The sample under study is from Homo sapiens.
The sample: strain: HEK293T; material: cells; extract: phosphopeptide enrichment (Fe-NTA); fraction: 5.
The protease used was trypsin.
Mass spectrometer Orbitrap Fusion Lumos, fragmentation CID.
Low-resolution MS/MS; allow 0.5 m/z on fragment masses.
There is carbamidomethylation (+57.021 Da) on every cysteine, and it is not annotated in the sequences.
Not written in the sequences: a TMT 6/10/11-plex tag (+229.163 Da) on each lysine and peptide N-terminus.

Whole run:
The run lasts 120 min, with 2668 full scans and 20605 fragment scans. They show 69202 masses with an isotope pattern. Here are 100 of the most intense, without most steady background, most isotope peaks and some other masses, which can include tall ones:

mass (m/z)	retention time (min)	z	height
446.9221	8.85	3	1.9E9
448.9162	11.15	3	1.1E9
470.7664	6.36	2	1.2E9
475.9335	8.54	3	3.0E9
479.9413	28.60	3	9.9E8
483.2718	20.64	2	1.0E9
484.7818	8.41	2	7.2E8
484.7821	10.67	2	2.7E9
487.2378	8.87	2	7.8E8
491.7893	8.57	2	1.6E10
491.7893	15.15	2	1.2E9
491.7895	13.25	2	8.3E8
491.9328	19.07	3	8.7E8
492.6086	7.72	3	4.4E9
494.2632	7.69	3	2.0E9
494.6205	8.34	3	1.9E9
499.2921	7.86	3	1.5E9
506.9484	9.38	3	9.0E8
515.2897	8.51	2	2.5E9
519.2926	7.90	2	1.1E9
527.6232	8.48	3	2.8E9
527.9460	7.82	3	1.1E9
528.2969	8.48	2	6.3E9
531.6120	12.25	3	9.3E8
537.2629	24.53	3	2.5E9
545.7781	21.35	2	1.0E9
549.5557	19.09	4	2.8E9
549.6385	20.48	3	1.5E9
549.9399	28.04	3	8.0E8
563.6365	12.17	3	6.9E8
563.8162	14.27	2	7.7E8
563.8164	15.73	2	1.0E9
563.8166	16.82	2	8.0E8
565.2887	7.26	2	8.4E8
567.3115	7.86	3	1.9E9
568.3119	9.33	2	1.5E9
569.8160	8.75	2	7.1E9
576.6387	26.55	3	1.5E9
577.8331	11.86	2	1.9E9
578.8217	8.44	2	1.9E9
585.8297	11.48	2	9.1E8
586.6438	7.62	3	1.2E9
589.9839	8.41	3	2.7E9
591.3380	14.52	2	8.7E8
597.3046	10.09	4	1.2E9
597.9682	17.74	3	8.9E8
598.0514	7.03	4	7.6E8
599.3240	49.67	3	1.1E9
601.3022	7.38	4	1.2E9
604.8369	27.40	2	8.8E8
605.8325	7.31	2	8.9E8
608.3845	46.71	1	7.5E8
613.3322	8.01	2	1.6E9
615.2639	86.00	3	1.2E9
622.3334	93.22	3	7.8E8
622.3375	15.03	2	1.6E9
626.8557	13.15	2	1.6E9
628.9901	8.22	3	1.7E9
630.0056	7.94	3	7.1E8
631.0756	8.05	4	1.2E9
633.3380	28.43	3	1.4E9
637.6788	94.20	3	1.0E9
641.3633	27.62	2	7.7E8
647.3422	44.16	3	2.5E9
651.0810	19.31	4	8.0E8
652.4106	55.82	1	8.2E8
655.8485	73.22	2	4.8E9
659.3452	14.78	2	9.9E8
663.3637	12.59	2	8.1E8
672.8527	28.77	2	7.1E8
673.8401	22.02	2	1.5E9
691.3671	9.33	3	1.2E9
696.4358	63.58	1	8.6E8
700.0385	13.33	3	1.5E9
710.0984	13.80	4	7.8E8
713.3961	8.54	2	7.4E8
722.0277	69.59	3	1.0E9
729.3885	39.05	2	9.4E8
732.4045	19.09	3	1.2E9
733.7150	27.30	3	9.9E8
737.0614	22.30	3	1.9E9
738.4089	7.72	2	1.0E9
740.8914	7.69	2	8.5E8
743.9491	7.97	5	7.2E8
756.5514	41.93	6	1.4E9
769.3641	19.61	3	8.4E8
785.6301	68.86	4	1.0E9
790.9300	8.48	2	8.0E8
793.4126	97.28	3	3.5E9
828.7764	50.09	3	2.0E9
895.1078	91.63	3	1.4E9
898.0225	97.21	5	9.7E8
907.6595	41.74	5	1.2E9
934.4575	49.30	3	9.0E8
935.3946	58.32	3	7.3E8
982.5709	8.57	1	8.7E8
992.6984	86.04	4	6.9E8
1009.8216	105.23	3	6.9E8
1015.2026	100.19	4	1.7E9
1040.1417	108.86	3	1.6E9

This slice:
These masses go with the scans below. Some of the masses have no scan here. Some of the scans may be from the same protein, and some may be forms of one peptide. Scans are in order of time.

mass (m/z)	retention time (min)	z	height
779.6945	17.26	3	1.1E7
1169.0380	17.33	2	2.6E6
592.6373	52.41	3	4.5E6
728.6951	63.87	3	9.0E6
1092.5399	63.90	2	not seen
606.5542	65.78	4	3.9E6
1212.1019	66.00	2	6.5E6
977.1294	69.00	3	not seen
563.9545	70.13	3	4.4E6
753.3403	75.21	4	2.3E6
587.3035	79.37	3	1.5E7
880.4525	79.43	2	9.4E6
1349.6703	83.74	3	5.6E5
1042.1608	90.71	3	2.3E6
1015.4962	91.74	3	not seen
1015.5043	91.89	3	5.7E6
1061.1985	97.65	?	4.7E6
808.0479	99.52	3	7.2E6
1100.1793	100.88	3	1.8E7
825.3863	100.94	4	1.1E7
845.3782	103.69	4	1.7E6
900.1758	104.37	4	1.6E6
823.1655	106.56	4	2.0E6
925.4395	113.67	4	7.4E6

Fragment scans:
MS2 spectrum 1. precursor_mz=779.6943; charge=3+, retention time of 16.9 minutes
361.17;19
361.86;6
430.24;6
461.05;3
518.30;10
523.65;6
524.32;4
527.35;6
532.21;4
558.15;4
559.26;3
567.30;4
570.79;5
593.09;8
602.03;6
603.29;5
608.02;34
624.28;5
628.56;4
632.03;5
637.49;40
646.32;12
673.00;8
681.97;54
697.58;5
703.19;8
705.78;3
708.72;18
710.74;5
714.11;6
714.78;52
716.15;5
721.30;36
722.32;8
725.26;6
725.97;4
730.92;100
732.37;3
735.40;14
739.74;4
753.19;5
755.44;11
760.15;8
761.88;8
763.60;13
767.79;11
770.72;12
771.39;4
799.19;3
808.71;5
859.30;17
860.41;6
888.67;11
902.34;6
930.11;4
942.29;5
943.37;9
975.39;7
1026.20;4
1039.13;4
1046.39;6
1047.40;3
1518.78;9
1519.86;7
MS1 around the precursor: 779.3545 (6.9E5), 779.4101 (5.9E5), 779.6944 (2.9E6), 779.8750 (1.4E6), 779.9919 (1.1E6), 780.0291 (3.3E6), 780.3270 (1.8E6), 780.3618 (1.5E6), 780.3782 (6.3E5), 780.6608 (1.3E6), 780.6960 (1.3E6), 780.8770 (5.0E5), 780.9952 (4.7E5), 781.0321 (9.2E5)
Matches: {"AGSSPCLGSSSAASS[Phospho]PPPPASR": 0.90, "AGSSPCLGSSSAAS[Phospho]SPPPPASR": 0.05}
Same sequence; the site is what is uncertain.
From: Helicase SRCAP (SRCAP, Q6ZRS2)
Peak annotations, assuming the first: 361.17 y7(2+) | 430.24 y4 | 527.35 y5 | 532.21 b4 | 624.28 y6 | 637.49 b12-18(2+) or y13-18(2+) | 646.32 y13(2+) or b12(2+) | 681.97 b13(2+) | 721.30 y7 | 722.32 y7 13C | 760.15 b15-98(2+) | 771.39 b6-18 | 888.67 y8 | 902.34 b7 | 975.39 y9 | 1518.78 b15-98 | 1519.86 b15-98 13C

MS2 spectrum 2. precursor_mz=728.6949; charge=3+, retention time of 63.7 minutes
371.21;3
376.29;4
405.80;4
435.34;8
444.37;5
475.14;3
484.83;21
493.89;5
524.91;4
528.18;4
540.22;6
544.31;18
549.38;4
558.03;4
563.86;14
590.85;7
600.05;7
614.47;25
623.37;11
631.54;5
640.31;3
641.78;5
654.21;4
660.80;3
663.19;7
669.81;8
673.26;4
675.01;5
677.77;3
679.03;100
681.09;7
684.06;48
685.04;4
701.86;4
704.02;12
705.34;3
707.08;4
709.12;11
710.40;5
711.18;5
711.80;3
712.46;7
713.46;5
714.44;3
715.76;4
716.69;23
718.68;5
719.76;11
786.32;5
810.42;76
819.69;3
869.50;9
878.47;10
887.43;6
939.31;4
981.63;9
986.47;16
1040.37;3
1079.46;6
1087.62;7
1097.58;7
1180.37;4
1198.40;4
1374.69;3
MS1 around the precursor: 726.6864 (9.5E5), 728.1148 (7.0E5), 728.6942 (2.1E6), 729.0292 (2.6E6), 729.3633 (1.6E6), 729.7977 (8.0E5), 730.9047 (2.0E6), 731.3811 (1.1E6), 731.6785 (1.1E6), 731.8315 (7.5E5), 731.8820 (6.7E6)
Matches: {"SIQDLTVTGTEPGQVSS[Phospho]R": 0.55, "SIQDLTVTGTEPGQVS[Phospho]SR": 0.45}
Same sequence; the site is what is uncertain.
From: Mitogen-activated protein kinase kinase kinase 7 (MAP3K7, O43318)
Peak annotations, assuming the first: 528.18 y4 | 544.31 b8(2+) | 549.38 y10(2+) | 563.86 b9-18(2+) | 614.47 b10-18(2+) | 623.37 b10(2+) | 673.26 b4 | 679.03 b11-18(2+) | 712.46 y7-98 | 810.42 y7 | 887.43 b6 | 939.31 y8 | 986.47 b7 | 1040.37 y9 | 1087.62 b8 | 1097.58 y10 | 1198.40 y11 | 1374.69 b11

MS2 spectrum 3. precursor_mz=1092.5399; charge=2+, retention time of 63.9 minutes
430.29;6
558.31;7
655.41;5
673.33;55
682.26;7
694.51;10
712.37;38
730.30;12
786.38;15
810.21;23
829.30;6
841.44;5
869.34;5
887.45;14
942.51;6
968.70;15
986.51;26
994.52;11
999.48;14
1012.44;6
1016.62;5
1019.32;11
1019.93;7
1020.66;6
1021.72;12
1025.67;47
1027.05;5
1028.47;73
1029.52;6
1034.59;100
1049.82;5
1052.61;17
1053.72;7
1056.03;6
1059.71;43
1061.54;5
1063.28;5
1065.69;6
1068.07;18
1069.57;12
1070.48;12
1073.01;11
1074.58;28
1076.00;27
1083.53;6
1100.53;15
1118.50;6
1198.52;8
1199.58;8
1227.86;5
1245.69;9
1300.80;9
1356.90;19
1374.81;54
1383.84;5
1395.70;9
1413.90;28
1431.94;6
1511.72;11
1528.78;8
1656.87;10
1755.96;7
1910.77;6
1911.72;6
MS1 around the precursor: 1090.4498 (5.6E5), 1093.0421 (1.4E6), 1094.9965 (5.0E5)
Matches: {"SIQDLTVTGTEPGQVSS[Phospho]R": 0.50, "SIQDLTVTGTEPGQVS[Phospho]SR": 0.45}
Same sequence; the site is what is uncertain.
From: Mitogen-activated protein kinase kinase kinase 7 (MAP3K7, O43318)
Peak annotations, assuming the first: 655.41 b4-18 | 673.33 b4 | 712.37 y7-98 | 786.38 b5 | 810.21 y7 | 841.44 y8-98 | 887.45 b6 | 942.51 y9-98 | 986.51 b7 | 999.48 y10-98 | 1069.57 b8-18 | 1083.53 parent-18(2+) | 1100.53 y11-98 | 1198.52 y11 | 1199.58 y12-98 | 1245.69 b10 | 1374.81 b11 | 1511.72 y14 or b13-17 | 1656.87 b14 or y16-98 | 1755.96 b15

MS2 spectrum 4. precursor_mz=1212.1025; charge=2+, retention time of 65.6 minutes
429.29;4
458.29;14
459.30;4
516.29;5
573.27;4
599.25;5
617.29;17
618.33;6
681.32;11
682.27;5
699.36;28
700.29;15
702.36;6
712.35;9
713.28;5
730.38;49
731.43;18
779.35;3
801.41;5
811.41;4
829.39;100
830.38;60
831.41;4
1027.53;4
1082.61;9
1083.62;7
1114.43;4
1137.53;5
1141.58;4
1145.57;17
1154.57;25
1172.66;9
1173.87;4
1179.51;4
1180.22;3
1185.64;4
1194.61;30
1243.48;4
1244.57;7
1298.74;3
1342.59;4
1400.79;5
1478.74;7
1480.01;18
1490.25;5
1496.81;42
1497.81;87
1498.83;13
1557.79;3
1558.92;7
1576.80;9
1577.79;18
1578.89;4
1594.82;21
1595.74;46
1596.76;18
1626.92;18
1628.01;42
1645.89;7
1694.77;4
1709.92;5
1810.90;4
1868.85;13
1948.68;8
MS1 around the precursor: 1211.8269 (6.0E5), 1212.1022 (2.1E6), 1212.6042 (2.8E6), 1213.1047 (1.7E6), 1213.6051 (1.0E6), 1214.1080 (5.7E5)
Matches: {"GAASTLVPGVSETSAS[Phospho]PGSPSVR": 0.75, "GAASTLVPGVSETSASPGS[Phospho]PSVR": 0.20}
Same sequence; the site is what is uncertain.
From: Helicase SRCAP (SRCAP, Q6ZRS2)
Peak annotations, assuming the first: 429.29 b3 | 458.29 y4 | 459.30 y4 13C | 516.29 b4 | 599.25 b5-18 | 617.29 b5 | 618.33 b5 13C | 681.32 y7-18 | 699.36 y7 | 700.29 y7 13C | 702.36 a6 | 712.35 b6-18 | 713.28 b6-18 13C | 730.38 b6 | 731.43 b6 13C | 801.41 a7 | 811.41 b7-18 | 829.39 b7 | 830.38 b7 13C | 1027.53 y11-98 | 1082.61 b10 | 1083.62 b10 13C | 1141.58 a11 | 1243.48 y13-98 | 1298.74 b12 | 1342.59 y14-98 | 1496.81 y16-98 | 1497.81 y15 | 1498.83 y15 13C | 1557.79 b15 | 1594.82 y16 | 1595.74 y17-98 | 1596.76 y17-98 13C | 1626.92 b16-98

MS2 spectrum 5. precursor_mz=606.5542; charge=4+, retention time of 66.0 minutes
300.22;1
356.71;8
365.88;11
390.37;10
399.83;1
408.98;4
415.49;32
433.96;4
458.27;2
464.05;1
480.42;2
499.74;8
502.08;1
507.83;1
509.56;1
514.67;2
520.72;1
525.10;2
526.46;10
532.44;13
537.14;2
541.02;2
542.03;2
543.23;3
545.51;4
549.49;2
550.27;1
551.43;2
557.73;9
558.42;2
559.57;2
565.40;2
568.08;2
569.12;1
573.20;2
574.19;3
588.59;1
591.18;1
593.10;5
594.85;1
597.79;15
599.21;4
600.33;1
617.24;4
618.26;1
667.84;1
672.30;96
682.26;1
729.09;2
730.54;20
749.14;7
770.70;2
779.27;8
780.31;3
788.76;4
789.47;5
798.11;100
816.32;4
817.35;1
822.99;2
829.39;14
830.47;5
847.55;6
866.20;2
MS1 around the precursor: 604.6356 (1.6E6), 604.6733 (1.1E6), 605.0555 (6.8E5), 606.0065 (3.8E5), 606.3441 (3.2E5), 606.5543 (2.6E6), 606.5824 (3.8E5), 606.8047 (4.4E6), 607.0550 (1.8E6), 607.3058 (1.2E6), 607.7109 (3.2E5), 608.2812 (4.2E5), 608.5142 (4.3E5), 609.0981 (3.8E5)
Matches: {"GAASTLVPGVSETSASPGS[Phospho]PSVR": 0.90}
From: Helicase SRCAP (SRCAP, Q6ZRS2)
Peak annotations: 365.88 b6(2+) | 390.37 y7(2+) | 415.49 b7(2+) | 458.27 y4 | 599.21 b5-18 | 600.33 b5-18 13C | 617.24 b5 | 618.26 b5 13C | 672.30 y14-98(2+) | 730.54 b6 | 779.27 y7 | 780.31 y7 13C | 798.11 y16(2+) | 829.39 b7 | 830.47 b7 13C | 847.55 y17(2+)

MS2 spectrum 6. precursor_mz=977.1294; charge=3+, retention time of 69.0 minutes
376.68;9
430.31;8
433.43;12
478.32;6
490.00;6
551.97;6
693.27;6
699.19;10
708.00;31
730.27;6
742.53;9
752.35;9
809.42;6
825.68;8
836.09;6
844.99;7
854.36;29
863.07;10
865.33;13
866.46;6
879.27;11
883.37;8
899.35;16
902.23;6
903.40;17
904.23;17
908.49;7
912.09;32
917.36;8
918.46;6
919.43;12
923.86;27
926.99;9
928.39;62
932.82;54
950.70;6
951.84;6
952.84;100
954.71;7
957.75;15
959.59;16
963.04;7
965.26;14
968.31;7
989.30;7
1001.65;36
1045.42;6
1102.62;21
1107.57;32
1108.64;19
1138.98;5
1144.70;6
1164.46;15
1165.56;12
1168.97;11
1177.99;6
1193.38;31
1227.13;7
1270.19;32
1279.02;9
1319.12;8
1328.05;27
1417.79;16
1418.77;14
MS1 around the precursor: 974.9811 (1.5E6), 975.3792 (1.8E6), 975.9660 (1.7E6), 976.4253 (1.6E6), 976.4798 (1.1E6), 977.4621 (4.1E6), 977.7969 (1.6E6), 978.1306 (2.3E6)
Matches: {"SLPPQLLEGPSS[Phospho]PSQTPSSHDSDTR": 0.60, "SLPPQLLEGPSSPS[Phospho]QTPSSHDSDTR": 0.20, "SLPPQLLEGPS[Phospho]SPSQTPSSHDSDTR": 0.10, "SLPPQLLEGPSSPSQT[Phospho]PSSHDSDTR": 0.10}
Same sequence; the site is what is uncertain.
From: Helicase SRCAP (SRCAP, Q6ZRS2)
Peak annotations, assuming the first: 376.68 b5(2+) | 430.31 b2 | 478.32 y4 | 708.00 y13(2+) | 730.27 y6 | 742.53 y14-98(2+) | 752.35 b5 | 825.68 y15-18(2+) | 863.07 y17-98(2+) | 865.33 b6 or b15-98(2+) | 883.37 y16(2+) | 904.23 y8 | 912.09 y17(2+) | 965.26 b16(2+) | 1001.65 y9 | 1107.57 b8 | 1108.64 b8 13C | 1164.46 b9 | 1165.56 b9 13C | 1168.97 b20(2+) | 1177.99 b21-98(2+) | 1270.19 b22(2+) | 1279.02 b23-98(2+) | 1328.05 b23(2+) | 1417.79 b12-98 | 1418.77 b12-98 13C

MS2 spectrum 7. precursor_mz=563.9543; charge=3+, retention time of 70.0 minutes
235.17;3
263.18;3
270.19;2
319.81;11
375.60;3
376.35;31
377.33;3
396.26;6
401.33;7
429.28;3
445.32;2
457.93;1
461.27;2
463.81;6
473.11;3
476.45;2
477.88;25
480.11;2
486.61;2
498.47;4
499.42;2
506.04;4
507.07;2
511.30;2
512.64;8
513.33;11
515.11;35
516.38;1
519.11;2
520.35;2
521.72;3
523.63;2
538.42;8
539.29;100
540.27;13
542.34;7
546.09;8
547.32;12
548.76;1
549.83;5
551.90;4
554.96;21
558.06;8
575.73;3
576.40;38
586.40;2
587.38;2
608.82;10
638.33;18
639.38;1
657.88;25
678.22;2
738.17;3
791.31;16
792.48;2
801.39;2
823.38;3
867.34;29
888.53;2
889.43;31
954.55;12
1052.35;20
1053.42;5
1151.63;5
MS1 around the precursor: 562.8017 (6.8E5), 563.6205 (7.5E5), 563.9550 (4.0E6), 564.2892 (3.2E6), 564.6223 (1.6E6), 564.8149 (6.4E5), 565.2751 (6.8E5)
Matches: {"ES[Phospho]YSIYVYK": 0.55, "ESYS[Phospho]IYVYK": 0.40}
Same sequence; the site is what is uncertain.
From: Histone H2B type 1-J (H2BC11, P06899) (or a close relative)
Peak annotations, assuming the first: 319.81 y3(2+) | 376.35 y1 | 377.33 y1 13C | 396.26 b5-98(2+) | 401.33 y4(2+) | 445.32 b5(2+) | 477.88 b6-98(2+) | 539.29 y2 | 540.27 y2 13C | 558.06 parent-18(3+) | 576.40 b7(2+) | 608.82 b8-98(2+) | 638.33 y3 | 639.38 y3 13C | 657.88 b8(2+) | 678.22 b4-98 | 791.31 b5-98 | 792.48 b5-98 13C | 801.39 y4 | 889.43 b5 | 954.55 b6-98 | 1052.35 b6 | 1151.63 b7

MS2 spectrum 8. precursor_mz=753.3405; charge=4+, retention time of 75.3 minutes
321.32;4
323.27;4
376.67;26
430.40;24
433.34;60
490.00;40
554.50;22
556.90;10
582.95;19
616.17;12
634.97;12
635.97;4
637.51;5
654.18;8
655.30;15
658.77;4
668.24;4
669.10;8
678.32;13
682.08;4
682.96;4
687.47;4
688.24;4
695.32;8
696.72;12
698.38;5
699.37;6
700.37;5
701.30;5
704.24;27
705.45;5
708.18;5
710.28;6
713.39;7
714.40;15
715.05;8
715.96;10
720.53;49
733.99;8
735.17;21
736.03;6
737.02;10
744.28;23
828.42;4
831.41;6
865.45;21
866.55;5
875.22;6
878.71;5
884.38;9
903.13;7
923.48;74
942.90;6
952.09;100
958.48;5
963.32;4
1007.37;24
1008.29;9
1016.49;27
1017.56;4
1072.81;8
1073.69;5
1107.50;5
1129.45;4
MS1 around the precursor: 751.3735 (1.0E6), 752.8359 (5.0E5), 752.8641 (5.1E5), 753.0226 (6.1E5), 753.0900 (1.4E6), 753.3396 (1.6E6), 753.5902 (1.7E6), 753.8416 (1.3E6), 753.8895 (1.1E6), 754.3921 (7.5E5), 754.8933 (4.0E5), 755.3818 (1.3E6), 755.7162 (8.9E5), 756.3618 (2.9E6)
Matches: {"SLPPQLLEGPSSPSQT[Phospho]PSSHDS[Phospho]DTR isolated at M+1": 0.25, "SLPPQLLEGPSS[Phospho]PSQTPSSHDS[Phospho]DTR isolated at M+1": 0.10, "SLPPQLLEGPSSPSQT[Phospho]PSSHDSDT[Phospho]R isolated at M+1": 0.10, "SLPPQLLEGPSSPSQTPS[Phospho]SHDS[Phospho]DTR isolated at M+1": 0.05}
Same sequence; the site is what is uncertain.
From: Helicase SRCAP (SRCAP, Q6ZRS2), if the peptide is right
Peak annotations, assuming the first: 430.40 b2 | 433.34 b6(2+) | 490.00 b7(2+) | 554.50 b8(2+) or y14(3+) | 582.95 y10-98(2+) or b9(2+) | 616.17 y16(3+) | 634.97 y17(3+) | 655.30 y5-18 | 715.96 y19(3+) | 831.41 y14(2+) | 865.45 b6 | 866.55 b6 13C | 923.48 y16(2+) | 952.09 y17(2+) | 1007.37 y18-18(2+) | 1016.49 y18(2+) | 1129.45 y20(2+)

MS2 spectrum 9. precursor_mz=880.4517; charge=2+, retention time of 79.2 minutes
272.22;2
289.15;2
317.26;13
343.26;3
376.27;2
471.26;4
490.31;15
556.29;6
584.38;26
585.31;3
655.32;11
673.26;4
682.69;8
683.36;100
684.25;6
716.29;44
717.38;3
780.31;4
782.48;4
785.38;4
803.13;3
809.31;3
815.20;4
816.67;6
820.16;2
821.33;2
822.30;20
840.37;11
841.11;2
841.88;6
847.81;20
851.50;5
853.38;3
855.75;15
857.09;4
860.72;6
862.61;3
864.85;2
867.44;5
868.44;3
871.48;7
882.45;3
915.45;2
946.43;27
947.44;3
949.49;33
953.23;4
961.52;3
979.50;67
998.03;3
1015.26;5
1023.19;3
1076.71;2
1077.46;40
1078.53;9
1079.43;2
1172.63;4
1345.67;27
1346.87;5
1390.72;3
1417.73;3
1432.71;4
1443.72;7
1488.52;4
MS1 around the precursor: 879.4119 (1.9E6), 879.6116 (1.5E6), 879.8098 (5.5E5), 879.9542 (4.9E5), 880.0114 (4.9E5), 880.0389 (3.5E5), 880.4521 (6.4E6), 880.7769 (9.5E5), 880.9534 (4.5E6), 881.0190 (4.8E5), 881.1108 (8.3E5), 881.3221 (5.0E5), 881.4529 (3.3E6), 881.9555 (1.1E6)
Matches: {"SPGLVPPS[Phospho]PEFAPR": 0.99}
From: Zinc finger protein 768 (ZNF768, Q9H5H4)
Peak annotations: 272.22 y2 | 289.15 a1 | 317.26 b1 | 343.26 y3 | 471.26 b3 | 490.31 y4 | 556.29 a4 | 584.38 b4 | 585.31 b4 13C | 655.32 a5 | 683.36 b5 | 684.25 b5 13C | 716.29 y6 | 717.38 y6 13C | 785.38 y7-98 | 871.48 parent-18(2+) | 882.45 y8-98 | 946.43 b8-98 | 947.44 b8-98 13C | 979.50 y9-98 | 1077.46 y9 | 1172.63 b10-98 | 1345.67 y13-98 | 1346.87 y13-98 13C | 1390.72 b12-98 | 1417.73 b11 | 1443.72 y13

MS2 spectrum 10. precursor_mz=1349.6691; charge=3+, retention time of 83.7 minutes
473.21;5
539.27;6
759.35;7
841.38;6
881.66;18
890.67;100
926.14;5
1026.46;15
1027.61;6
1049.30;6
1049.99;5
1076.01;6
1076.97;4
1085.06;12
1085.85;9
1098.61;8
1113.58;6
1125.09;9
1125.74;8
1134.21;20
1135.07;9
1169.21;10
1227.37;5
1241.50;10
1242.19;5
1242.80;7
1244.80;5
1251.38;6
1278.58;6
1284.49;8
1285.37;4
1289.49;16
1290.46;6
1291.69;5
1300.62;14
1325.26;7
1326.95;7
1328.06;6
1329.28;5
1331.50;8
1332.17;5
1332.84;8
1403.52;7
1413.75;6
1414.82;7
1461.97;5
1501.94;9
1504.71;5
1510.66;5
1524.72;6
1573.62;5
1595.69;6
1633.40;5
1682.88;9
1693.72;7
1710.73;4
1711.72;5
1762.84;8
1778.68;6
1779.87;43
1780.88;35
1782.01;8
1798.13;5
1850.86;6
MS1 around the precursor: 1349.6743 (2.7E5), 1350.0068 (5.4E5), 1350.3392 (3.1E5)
Matches: {"TSSVVEEHFQASVS[Phospho]PTEAAPPATGDQSPGLGTQPK isolated at M+1": 0.40, "TSSVVEEHFQAS[Phospho]VSPTEAAPPATGDQSPGLGTQPK isolated at M+1": 0.15, "TSS[Phospho]VVEEHFQASVSPTEAAPPATGDQSPGLGTQPK isolated at M+1": 0.10, "TS[Phospho]SVVEEHFQASVSPTEAAPPATGDQSPGLGTQPK isolated at M+1": 0.10}
Same sequence; the site is what is uncertain.
From: Zinc finger ZZ-type and EF-hand domain-containing protein 1 (ZZEF1, O43149), if the peptide is right
Peak annotations, assuming the first: 473.21 y2 | 759.35 y5 | 890.67 y16(2+) | 926.14 y17(2+) | 1026.46 y8 | 1027.61 y8 13C | 1049.99 b18-98(2+) | 1085.06 b19-98(2+) | 1098.61 b18(2+) or b8 | 1113.58 y9 | 1125.09 y21(2+) or b19-18(2+) | 1134.21 b19(2+) | 1241.50 y10 | 1413.75 y12 | 1461.97 b27-98(2+) | 1595.69 b30-98(2+) | 1682.88 y15 | 1779.87 y16 | 1780.88 y16 13C | 1850.86 y17

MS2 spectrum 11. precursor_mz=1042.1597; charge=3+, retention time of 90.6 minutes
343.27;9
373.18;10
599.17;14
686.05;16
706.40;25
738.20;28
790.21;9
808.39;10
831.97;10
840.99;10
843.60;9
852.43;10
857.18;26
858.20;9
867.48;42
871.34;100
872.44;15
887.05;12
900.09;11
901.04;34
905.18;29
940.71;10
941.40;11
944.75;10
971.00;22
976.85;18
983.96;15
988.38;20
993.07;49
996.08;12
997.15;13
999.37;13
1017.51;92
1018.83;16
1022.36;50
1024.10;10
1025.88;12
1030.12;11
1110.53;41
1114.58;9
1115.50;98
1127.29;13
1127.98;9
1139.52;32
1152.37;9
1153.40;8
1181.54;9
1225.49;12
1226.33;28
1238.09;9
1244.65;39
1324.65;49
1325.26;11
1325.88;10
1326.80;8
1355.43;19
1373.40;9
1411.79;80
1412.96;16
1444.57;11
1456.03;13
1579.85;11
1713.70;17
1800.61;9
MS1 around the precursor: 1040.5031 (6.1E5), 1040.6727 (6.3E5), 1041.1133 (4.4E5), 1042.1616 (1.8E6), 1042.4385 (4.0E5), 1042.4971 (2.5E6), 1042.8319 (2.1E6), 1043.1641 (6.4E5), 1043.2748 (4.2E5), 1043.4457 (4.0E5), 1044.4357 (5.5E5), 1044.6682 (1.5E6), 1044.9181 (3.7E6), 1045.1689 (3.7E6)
Matches: {"LPSSSGLPAADVSPATAEEPLS[Phospho]PST[Phospho]PTR": 0.60, "LPSSSGLPAADVSPATAEEPLS[Phospho]PS[Phospho]TPTR": 0.30, "LPSSSGLPAADVSPATAEEPLS[Phospho]PSTPT[Phospho]R": 0.05}
Same sequence; the site is what is uncertain.
From: Zinc finger ZZ-type and EF-hand domain-containing protein 1 (ZZEF1, O43149)
Peak annotations, assuming the first: 343.27 b1 | 373.18 y3 | 738.20 y6 | 831.97 b16-18(2+) | 840.99 b16(2+) | 857.18 y15(2+) | 867.48 b17-18(2+) | 871.34 b7 | 872.44 b7 13C | 901.04 y16(2+) | 905.18 y7 | 941.40 b18(2+) or y17-18(2+) | 1017.51 y9-98 | 1030.12 y20-98(2+) | 1110.53 b10 or b21(2+) | 1115.50 y9 | 1127.29 y21(2+) | 1225.49 b11 | 1244.65 y10 | 1324.65 b12 | 1355.43 y11-18 | 1373.40 y11 | 1411.79 b13 | 1412.96 b13 13C | 1444.57 y12 | 1579.85 b15 | 1713.70 y15 | 1800.61 y16

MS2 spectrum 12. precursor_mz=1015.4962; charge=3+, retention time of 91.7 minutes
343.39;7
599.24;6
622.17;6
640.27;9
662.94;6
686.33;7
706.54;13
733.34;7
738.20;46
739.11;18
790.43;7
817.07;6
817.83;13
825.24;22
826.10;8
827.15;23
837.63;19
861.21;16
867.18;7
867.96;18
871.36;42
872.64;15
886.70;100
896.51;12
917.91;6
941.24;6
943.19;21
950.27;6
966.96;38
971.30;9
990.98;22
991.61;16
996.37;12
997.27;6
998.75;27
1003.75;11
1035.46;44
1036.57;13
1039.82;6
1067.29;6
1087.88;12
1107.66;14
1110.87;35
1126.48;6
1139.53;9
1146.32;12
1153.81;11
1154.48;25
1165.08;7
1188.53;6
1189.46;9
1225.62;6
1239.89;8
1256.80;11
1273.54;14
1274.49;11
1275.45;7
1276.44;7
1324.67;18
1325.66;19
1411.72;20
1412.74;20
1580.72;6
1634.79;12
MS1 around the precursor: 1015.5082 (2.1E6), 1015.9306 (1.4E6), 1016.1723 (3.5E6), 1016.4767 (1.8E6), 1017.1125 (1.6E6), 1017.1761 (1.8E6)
Matches: {"LPSSSGLPAADVSPATAEEPLSPST[Phospho]PTR": 0.50, "LPSSSGLPAADVSPATAEEPLSPS[Phospho]TPTR": 0.20, "LPSSSGLPAADVSPATAEEPLSPSTPT[Phospho]R": 0.15}
Same sequence; the site is what is uncertain.
From: Zinc finger ZZ-type and EF-hand domain-containing protein 1 (ZZEF1, O43149)
Peak annotations, assuming the first: 343.39 b1 | 640.27 y6-98 | 662.94 b12(2+) | 706.54 b13(2+) | 733.34 y13(2+) | 738.20 y6 | 739.11 y6 13C | 790.43 b15(2+) | 817.83 y15(2+) | 825.24 y7 | 826.10 y7 13C | 861.21 y16(2+) or y17-98(2+) | 871.36 b7 | 996.37 b19-18(2+) | 1003.75 y19(2+) | 1035.46 y9 | 1036.57 y9 13C | 1087.88 y21(2+) | 1110.87 b21(2+) | 1154.48 b22(2+) | 1225.62 b11 | 1324.67 b12 | 1411.72 b13 | 1412.74 b13 13C

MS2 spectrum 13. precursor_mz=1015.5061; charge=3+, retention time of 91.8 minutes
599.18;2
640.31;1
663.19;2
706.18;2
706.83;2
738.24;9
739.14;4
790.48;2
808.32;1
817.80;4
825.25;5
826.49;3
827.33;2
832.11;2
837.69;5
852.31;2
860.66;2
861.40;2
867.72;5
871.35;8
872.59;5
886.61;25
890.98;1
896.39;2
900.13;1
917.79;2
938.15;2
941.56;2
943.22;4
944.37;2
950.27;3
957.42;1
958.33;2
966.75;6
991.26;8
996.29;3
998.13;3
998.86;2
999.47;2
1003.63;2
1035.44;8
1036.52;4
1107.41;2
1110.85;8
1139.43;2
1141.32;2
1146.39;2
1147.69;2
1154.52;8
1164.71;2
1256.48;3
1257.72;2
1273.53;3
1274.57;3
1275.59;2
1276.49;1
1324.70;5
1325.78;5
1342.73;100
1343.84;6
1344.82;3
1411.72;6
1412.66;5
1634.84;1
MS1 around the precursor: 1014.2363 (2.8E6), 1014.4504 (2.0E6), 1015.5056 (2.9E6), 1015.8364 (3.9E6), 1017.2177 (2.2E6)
Matches: {"LPSSSGLPAADVSPATAEEPLSPST[Phospho]PTR": 0.50, "LPSSSGLPAADVSPATAEEPLSPS[Phospho]TPTR": 0.25, "LPSSSGLPAADVSPATAEEPLSPSTPT[Phospho]R": 0.10}
Same sequence; the site is what is uncertain.
From: Zinc finger ZZ-type and EF-hand domain-containing protein 1 (ZZEF1, O43149)
Peak annotations, assuming the first: 640.31 y6-98 | 738.24 y6 | 739.14 y6 13C | 817.80 y15(2+) | 825.25 y7 | 871.35 b7 | 1003.63 y19(2+) | 1035.44 y9 | 1036.52 y9 13C | 1146.39 y10-18 | 1324.70 b12 | 1325.78 b12 13C | 1342.73 y27-18(2+) | 1411.72 b13 | 1412.66 b13 13C

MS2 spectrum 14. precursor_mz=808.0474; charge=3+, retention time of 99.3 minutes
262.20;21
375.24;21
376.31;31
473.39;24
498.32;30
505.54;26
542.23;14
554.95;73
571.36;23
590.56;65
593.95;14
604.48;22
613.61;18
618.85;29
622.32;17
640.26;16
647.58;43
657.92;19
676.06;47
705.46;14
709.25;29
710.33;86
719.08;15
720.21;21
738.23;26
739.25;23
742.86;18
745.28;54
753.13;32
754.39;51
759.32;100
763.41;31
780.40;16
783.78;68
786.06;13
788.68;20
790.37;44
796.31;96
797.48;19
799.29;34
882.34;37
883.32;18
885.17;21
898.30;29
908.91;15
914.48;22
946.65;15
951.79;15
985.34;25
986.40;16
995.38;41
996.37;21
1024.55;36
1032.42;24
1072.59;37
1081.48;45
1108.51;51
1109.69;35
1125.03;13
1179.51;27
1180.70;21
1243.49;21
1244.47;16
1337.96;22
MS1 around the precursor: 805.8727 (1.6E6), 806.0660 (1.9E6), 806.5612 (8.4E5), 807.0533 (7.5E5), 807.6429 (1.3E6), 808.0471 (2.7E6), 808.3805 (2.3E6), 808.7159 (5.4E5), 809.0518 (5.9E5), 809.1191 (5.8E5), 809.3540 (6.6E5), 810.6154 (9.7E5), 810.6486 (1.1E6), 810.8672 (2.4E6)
Matches: {"S[Phospho]GSIVELIAGGGSSCS[Phospho]PVLSR": 0.75, "SGS[Phospho]IVELIAGGGSSCS[Phospho]PVLSR": 0.20}
Same sequence; the site is what is uncertain.
From: Huntingtin (HTT, P42858)
Peak annotations, assuming the first: 262.20 y2 | 375.24 y3 | 571.36 y5 | 593.95 y11(2+) | 618.85 b10(2+) | 622.32 y12(2+) | 640.26 y6-98 | 647.58 b11(2+) | 657.92 y13(2+) | 676.06 b12(2+) | 710.33 b13-18(2+) | 720.21 y6-18 | 738.23 y6 | 882.34 b6 | 883.32 b6 13C | 885.17 y17(2+) | 898.30 y7 | 985.34 y8 | 986.40 y8 13C | 995.38 b7 | 996.37 b7 13C | 1024.55 b18(2+) | 1032.42 b19-98(2+) | 1081.48 b19(2+) or b9-98 | 1108.51 b8 | 1109.69 b8 13C | 1179.51 b9 | 1180.70 b9 13C | 1243.49 y12 | 1244.47 y12 13C

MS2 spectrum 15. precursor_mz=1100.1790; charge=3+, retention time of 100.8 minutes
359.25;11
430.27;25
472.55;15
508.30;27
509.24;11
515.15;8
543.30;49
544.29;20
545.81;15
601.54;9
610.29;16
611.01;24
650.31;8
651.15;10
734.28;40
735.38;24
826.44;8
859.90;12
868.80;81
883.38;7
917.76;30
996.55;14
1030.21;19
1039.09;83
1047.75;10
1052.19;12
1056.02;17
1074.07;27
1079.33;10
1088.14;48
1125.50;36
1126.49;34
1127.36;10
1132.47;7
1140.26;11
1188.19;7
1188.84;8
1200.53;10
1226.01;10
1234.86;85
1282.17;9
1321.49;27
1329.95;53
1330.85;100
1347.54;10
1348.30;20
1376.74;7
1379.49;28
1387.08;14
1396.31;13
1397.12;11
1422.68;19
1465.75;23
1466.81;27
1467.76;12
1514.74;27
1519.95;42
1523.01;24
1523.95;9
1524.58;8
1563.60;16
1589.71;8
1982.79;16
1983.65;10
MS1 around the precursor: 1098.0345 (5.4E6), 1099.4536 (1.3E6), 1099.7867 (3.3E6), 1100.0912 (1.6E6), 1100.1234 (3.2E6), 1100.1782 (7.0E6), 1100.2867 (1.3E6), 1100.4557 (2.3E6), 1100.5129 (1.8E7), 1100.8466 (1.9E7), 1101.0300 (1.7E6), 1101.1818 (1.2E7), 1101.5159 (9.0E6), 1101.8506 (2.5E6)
Matches: {"EALPWGLEPQDVQSSDEMRS[Phospho]PEGYLR": 0.98}
From: Zinc finger protein 768 (ZNF768, Q9H5H4)
Peak annotations: 359.25 b1 | 430.27 b2 | 508.30 y4 | 509.24 y4 13C | 543.30 b3 | 544.29 b3 13C | 545.81 y9-98(2+) | 610.29 y10-98(2+) | 650.31 y16(3+) or y10-18(2+) | 734.28 y6 | 735.38 y6 13C | 826.44 b5 | 868.80 y15-98(2+) | 917.76 y15(2+) | 996.55 b7 | 1039.09 y17(2+) | 1056.02 b17(2+) | 1125.50 b8 | 1188.19 y21-98(2+) | 1329.95 y22(2+) | 1387.08 b22-18(2+) | 1396.31 b22(2+) | 1465.75 b11

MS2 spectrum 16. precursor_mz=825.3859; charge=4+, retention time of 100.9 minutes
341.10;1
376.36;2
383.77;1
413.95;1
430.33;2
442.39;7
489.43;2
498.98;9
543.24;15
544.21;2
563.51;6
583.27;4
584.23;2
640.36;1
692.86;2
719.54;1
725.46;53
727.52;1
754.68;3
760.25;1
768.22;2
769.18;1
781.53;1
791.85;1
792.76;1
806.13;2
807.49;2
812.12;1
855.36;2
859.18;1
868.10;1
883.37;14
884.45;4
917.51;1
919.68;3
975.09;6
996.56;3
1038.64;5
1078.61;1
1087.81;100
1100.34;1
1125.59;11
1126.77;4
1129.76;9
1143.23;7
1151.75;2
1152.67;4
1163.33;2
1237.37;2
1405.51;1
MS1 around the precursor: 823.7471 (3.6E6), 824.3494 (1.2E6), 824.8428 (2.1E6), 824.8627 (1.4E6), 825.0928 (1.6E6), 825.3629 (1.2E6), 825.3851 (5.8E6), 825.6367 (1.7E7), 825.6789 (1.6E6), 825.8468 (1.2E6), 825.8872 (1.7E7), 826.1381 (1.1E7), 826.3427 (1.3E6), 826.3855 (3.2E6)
The same neutral mass as scan 15, at another charge and at about the same time. The peaks in common include scan 15's b3, b7 and b8.
Matches: {"EALPWGLEPQDVQSSDEMRS[Phospho]PEGYLR": 0.50, "EALPWGLEPQDVQSS[Phospho]DEMRSPEGYLR": 0.25, "EALPWGLEPQDVQSSDEMRSPEGY[Phospho]LR": 0.15, "EALPWGLEPQDVQS[Phospho]SDEMRSPEGYLR": 0.05}
Same sequence; the site is what is uncertain.
From: Zinc finger protein 768 (ZNF768, Q9H5H4)
Peak annotations, assuming the first: 498.98 b7(2+) | 543.24 b3 | 544.21 b3 13C | 725.46 y18(3+) | 754.68 y13-98(2+) | 806.13 y20(3+) | 883.37 b6 or y7-18 | 919.68 y23(3+) | 996.56 b7 | 1087.81 y18(2+) | 1125.59 b8 | 1126.77 b8 13C

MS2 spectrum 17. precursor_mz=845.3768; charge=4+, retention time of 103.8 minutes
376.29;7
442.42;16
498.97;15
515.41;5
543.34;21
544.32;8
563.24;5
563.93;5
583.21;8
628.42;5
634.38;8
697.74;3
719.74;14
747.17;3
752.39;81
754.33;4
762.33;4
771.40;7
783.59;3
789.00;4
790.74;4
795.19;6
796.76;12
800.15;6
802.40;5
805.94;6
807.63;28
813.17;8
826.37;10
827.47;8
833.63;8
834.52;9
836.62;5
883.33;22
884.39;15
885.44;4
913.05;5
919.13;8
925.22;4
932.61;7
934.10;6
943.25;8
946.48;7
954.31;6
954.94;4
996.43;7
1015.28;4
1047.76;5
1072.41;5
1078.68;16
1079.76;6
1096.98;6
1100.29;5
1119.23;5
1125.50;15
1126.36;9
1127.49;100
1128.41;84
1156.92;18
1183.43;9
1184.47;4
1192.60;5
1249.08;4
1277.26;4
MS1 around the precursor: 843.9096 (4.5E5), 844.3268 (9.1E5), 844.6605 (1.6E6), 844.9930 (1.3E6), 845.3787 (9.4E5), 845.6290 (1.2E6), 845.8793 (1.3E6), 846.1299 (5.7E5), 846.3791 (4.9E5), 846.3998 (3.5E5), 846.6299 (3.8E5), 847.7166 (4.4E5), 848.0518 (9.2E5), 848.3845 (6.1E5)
Matches: {"EALPWGLEPQDVQSS[Phospho]DEMRS[Phospho]PEGYLR": 0.45, "EALPWGLEPQDVQSSDEMRS[Phospho]PEGY[Phospho]LR": 0.20, "EALPWGLEPQDVQS[Phospho]SDEMRS[Phospho]PEGYLR": 0.15, "EALPWGLEPQDVQSS[Phospho]DEMRSPEGY[Phospho]LR": 0.05}
Same sequence; the site is what is uncertain.
From: Zinc finger protein 768 (ZNF768, Q9H5H4)
Peak annotations, assuming the first: 498.97 b7(2+) | 543.34 b3 | 544.32 b3 13C | 719.74 y17(3+) | 752.39 y18(3+) | 826.37 b5 | 883.33 b6 or y7-18 | 996.43 b7 | 1078.68 y17(2+) or y18-98(2+) | 1125.50 b8 | 1126.36 b8 13C | 1127.49 y18(2+) | 1183.43 y19-17(2+) or y19-18(2+)

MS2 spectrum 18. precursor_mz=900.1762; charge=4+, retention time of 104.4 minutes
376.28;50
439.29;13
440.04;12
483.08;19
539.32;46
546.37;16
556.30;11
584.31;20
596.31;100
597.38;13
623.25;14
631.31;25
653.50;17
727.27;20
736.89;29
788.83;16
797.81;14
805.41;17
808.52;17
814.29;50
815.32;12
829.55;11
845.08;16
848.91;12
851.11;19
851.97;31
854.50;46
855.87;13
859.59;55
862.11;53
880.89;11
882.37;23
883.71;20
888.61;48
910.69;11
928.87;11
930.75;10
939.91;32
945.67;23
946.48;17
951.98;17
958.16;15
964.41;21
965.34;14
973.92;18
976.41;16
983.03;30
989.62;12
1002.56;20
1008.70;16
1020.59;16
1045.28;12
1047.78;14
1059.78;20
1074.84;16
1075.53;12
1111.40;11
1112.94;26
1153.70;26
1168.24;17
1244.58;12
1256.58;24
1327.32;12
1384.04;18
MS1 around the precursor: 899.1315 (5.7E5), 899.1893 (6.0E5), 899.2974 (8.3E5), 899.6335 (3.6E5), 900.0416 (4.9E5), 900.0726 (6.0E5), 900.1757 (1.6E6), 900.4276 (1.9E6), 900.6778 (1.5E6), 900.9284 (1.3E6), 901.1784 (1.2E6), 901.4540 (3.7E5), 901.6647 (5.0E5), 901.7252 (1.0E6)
Matches: {"GSPLS[Phospho]PQSSIDSELSTSELEDDSISMGYK": 0.60, "GS[Phospho]PLSPQSSIDSELSTSELEDDSISMGYK": 0.10, "GSPLSPQS[Phospho]SIDSELSTSELEDDSISMGYK": 0.10, "GSPLSPQSS[Phospho]IDSELSTSELEDDSISMGYK": 0.10}
Same sequence; the site is what is uncertain.
From: SLAIN motif-containing protein 1 (SLAIN1, Q8ND83)
Peak annotations, assuming the first: 376.28 y1 | 539.32 y2 | 584.31 b4 | 596.31 y3 | 597.38 y3 13C | 727.27 y4 | 805.41 b14-98(2+) | 808.52 y12(2+) | 814.29 y5 | 815.32 y5 13C | 848.91 b15-98(2+) | 851.97 y13(2+) | 854.50 b14(2+) | 976.41 b7 | 983.03 b17-18(2+) | 1002.56 y16(2+) | 1112.94 b19(2+) | 1168.24 y19(2+) | 1244.58 y9

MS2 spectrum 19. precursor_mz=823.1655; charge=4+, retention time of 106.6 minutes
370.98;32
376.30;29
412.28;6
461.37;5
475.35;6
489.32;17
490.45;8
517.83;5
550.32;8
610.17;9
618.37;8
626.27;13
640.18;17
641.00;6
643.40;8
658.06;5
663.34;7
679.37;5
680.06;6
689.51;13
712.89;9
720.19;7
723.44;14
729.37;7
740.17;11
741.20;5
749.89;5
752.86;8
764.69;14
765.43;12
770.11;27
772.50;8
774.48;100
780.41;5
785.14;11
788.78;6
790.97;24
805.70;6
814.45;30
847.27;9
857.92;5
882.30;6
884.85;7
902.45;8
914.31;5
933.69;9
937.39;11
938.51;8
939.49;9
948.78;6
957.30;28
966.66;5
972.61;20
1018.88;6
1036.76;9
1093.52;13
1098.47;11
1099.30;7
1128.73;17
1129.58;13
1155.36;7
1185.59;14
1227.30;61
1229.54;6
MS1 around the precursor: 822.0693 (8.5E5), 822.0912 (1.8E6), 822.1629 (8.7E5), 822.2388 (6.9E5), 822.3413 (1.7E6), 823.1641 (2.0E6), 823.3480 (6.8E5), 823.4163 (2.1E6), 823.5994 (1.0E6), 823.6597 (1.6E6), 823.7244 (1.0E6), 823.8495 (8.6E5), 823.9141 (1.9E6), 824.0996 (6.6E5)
Matches: {"HIELGVTGGGS[Phospho]PEN[Deamidated]GDGALLAIT[Phospho]PPAVK": 0.75, "HIELGVTGGGS[Phospho]PENGDGALLAIT[Phospho]PPAVK isolated at M+1": 0.15}
Either deamidation, or the instrument picked a heavier isotope.
From: Helicase SRCAP (SRCAP, Q6ZRS2)
Peak annotations, assuming the first: 370.98 y5(2+) | 376.30 y1 | 412.28 y6-98(2+) | 461.37 y6(2+) | 475.35 y2 | 517.83 y7(2+) | 610.17 b11-98(2+) or y9(2+) | 626.27 y4-17 | 643.40 y4 | 723.44 b13-98(2+) or y5-17 | 740.17 y5 | 741.20 y5 13C | 772.50 b13(2+) | 1036.76 b19(2+) or b8 | 1093.52 b9 | 1128.73 b21(2+)

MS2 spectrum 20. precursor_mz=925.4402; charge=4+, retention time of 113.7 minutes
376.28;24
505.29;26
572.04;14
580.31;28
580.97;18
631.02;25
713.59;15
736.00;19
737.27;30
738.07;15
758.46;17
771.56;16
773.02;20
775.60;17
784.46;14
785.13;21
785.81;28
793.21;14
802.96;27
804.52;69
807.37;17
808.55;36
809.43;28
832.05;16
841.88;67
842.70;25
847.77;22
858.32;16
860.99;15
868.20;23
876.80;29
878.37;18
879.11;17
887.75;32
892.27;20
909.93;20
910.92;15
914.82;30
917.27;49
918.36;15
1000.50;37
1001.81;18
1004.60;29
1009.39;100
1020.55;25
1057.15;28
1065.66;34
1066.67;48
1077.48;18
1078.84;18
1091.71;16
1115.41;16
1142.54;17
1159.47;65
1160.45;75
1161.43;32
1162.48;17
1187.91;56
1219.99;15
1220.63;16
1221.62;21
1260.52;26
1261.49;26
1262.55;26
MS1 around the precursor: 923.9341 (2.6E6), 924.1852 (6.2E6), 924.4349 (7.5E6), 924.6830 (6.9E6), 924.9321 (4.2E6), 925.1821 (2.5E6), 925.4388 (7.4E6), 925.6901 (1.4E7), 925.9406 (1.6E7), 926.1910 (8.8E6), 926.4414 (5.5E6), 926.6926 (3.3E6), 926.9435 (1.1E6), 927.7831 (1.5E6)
Matches: {"QMDTVLSSS[Phospho]PDVLFDPINGLTPDEEALSNER": 0.70, "QMDTVLSS[Phospho]SPDVLFDPINGLTPDEEALSNER": 0.15}
Same sequence; the site is what is uncertain.
From: NEDD4-binding protein 1 (N4BP1, O75113)
Peak annotations, assuming the first: 505.29 y4 | 580.31 y10(2+) | 773.02 y14(2+) | 804.52 b5 | 878.37 y16(2+) | 917.27 b6 | 918.36 b6 13C | 1004.60 b7 | 1009.39 y18(2+) | 1065.66 y19(2+) | 1091.71 b8 | 1115.41 y20(2+) | 1142.54 y10-17 | 1159.47 y10 | 1160.45 b9-98 | 1161.43 b9-98 13C | 1219.99 b20(2+) | 1260.52 y11

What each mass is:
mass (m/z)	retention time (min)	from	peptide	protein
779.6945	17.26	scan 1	AGSSPCLGSSSAASS[Phospho]PPPPASR (site uncertain)	SRCAP
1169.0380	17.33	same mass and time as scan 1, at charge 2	AGSSPCLGSSSAASS[Phospho]PPPPASR (site uncertain)	SRCAP
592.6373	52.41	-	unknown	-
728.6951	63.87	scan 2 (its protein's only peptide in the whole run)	SIQDLTVTGTEPGQVSS[Phospho]R (site uncertain)	MAP3K7 (rests on one peptide)
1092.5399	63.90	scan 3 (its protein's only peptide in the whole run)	SIQDLTVTGTEPGQVSS[Phospho]R (site uncertain)	MAP3K7 (rests on one peptide)
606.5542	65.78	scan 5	GAASTLVPGVSETSASPGS[Phospho]PSVR	SRCAP
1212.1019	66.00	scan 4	GAASTLVPGVSETSAS[Phospho]PGSPSVR (site uncertain)	SRCAP
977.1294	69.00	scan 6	SLPPQLLEGPSS[Phospho]PSQTPSSHDSDTR (site uncertain)	SRCAP
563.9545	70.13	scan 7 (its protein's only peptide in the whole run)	ES[Phospho]YSIYVYK (site uncertain)	H2BC11 (or a close relative) (rests on one peptide)
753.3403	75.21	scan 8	SLPPQLLEGPSSPSQT[Phospho]PSSHDS[Phospho]DTR isolated at M+1 (only a guess)	SRCAP, if the peptide is right
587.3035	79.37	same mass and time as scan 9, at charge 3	SPGLVPPS[Phospho]PEFAPR	ZNF768
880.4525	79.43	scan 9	SPGLVPPS[Phospho]PEFAPR	ZNF768
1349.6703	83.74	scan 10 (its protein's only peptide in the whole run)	TSSVVEEHFQASVS[Phospho]PTEAAPPATGDQSPGLGTQPK isolated at M+1 (only a guess)	ZZEF1, if the peptide is right (rests on one peptide)
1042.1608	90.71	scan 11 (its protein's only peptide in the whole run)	LPSSSGLPAADVSPATAEEPLS[Phospho]PST[Phospho]PTR (site uncertain)	ZZEF1 (rests on one peptide)
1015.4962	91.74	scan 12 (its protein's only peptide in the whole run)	LPSSSGLPAADVSPATAEEPLSPST[Phospho]PTR (site uncertain)	ZZEF1 (rests on one peptide)
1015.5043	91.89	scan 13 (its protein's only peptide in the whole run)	LPSSSGLPAADVSPATAEEPLSPST[Phospho]PTR (site uncertain)	ZZEF1 (rests on one peptide)
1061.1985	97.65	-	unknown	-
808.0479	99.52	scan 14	S[Phospho]GSIVELIAGGGSSCS[Phospho]PVLSR (site uncertain)	HTT
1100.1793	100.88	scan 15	EALPWGLEPQDVQSSDEMRS[Phospho]PEGYLR	ZNF768
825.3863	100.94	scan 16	EALPWGLEPQDVQSSDEMRS[Phospho]PEGYLR (site uncertain)	ZNF768
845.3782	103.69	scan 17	EALPWGLEPQDVQSS[Phospho]DEMRS[Phospho]PEGYLR (site uncertain)	ZNF768
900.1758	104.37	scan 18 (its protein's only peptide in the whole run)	GSPLS[Phospho]PQSSIDSELSTSELEDDSISMGYK (site uncertain)	SLAIN1 (rests on one peptide)
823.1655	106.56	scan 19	HIELGVTGGGS[Phospho]PEN[Deamidated]GDGALLAIT[Phospho]PPAVK (uncertain)	SRCAP
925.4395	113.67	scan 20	QMDTVLSSS[Phospho]PDVLFDPINGLTPDEEALSNER (site uncertain)	N4BP1

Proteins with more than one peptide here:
- Scans 1, 4, 5, 6 and 19: 4 peptides of Helicase SRCAP (SRCAP, Q6ZRS2). These scans cover residues 260-281, 338-362, 2772-2794 and 2830-2857 of its 3230 residues. Scan 8 may belong here too.
- Scans 9, 15, 16 and 17: 2 peptides of Zinc finger protein 768 (ZNF768, Q9H5H4). These scans cover residues 4-29 and 90-103 of its 540 residues.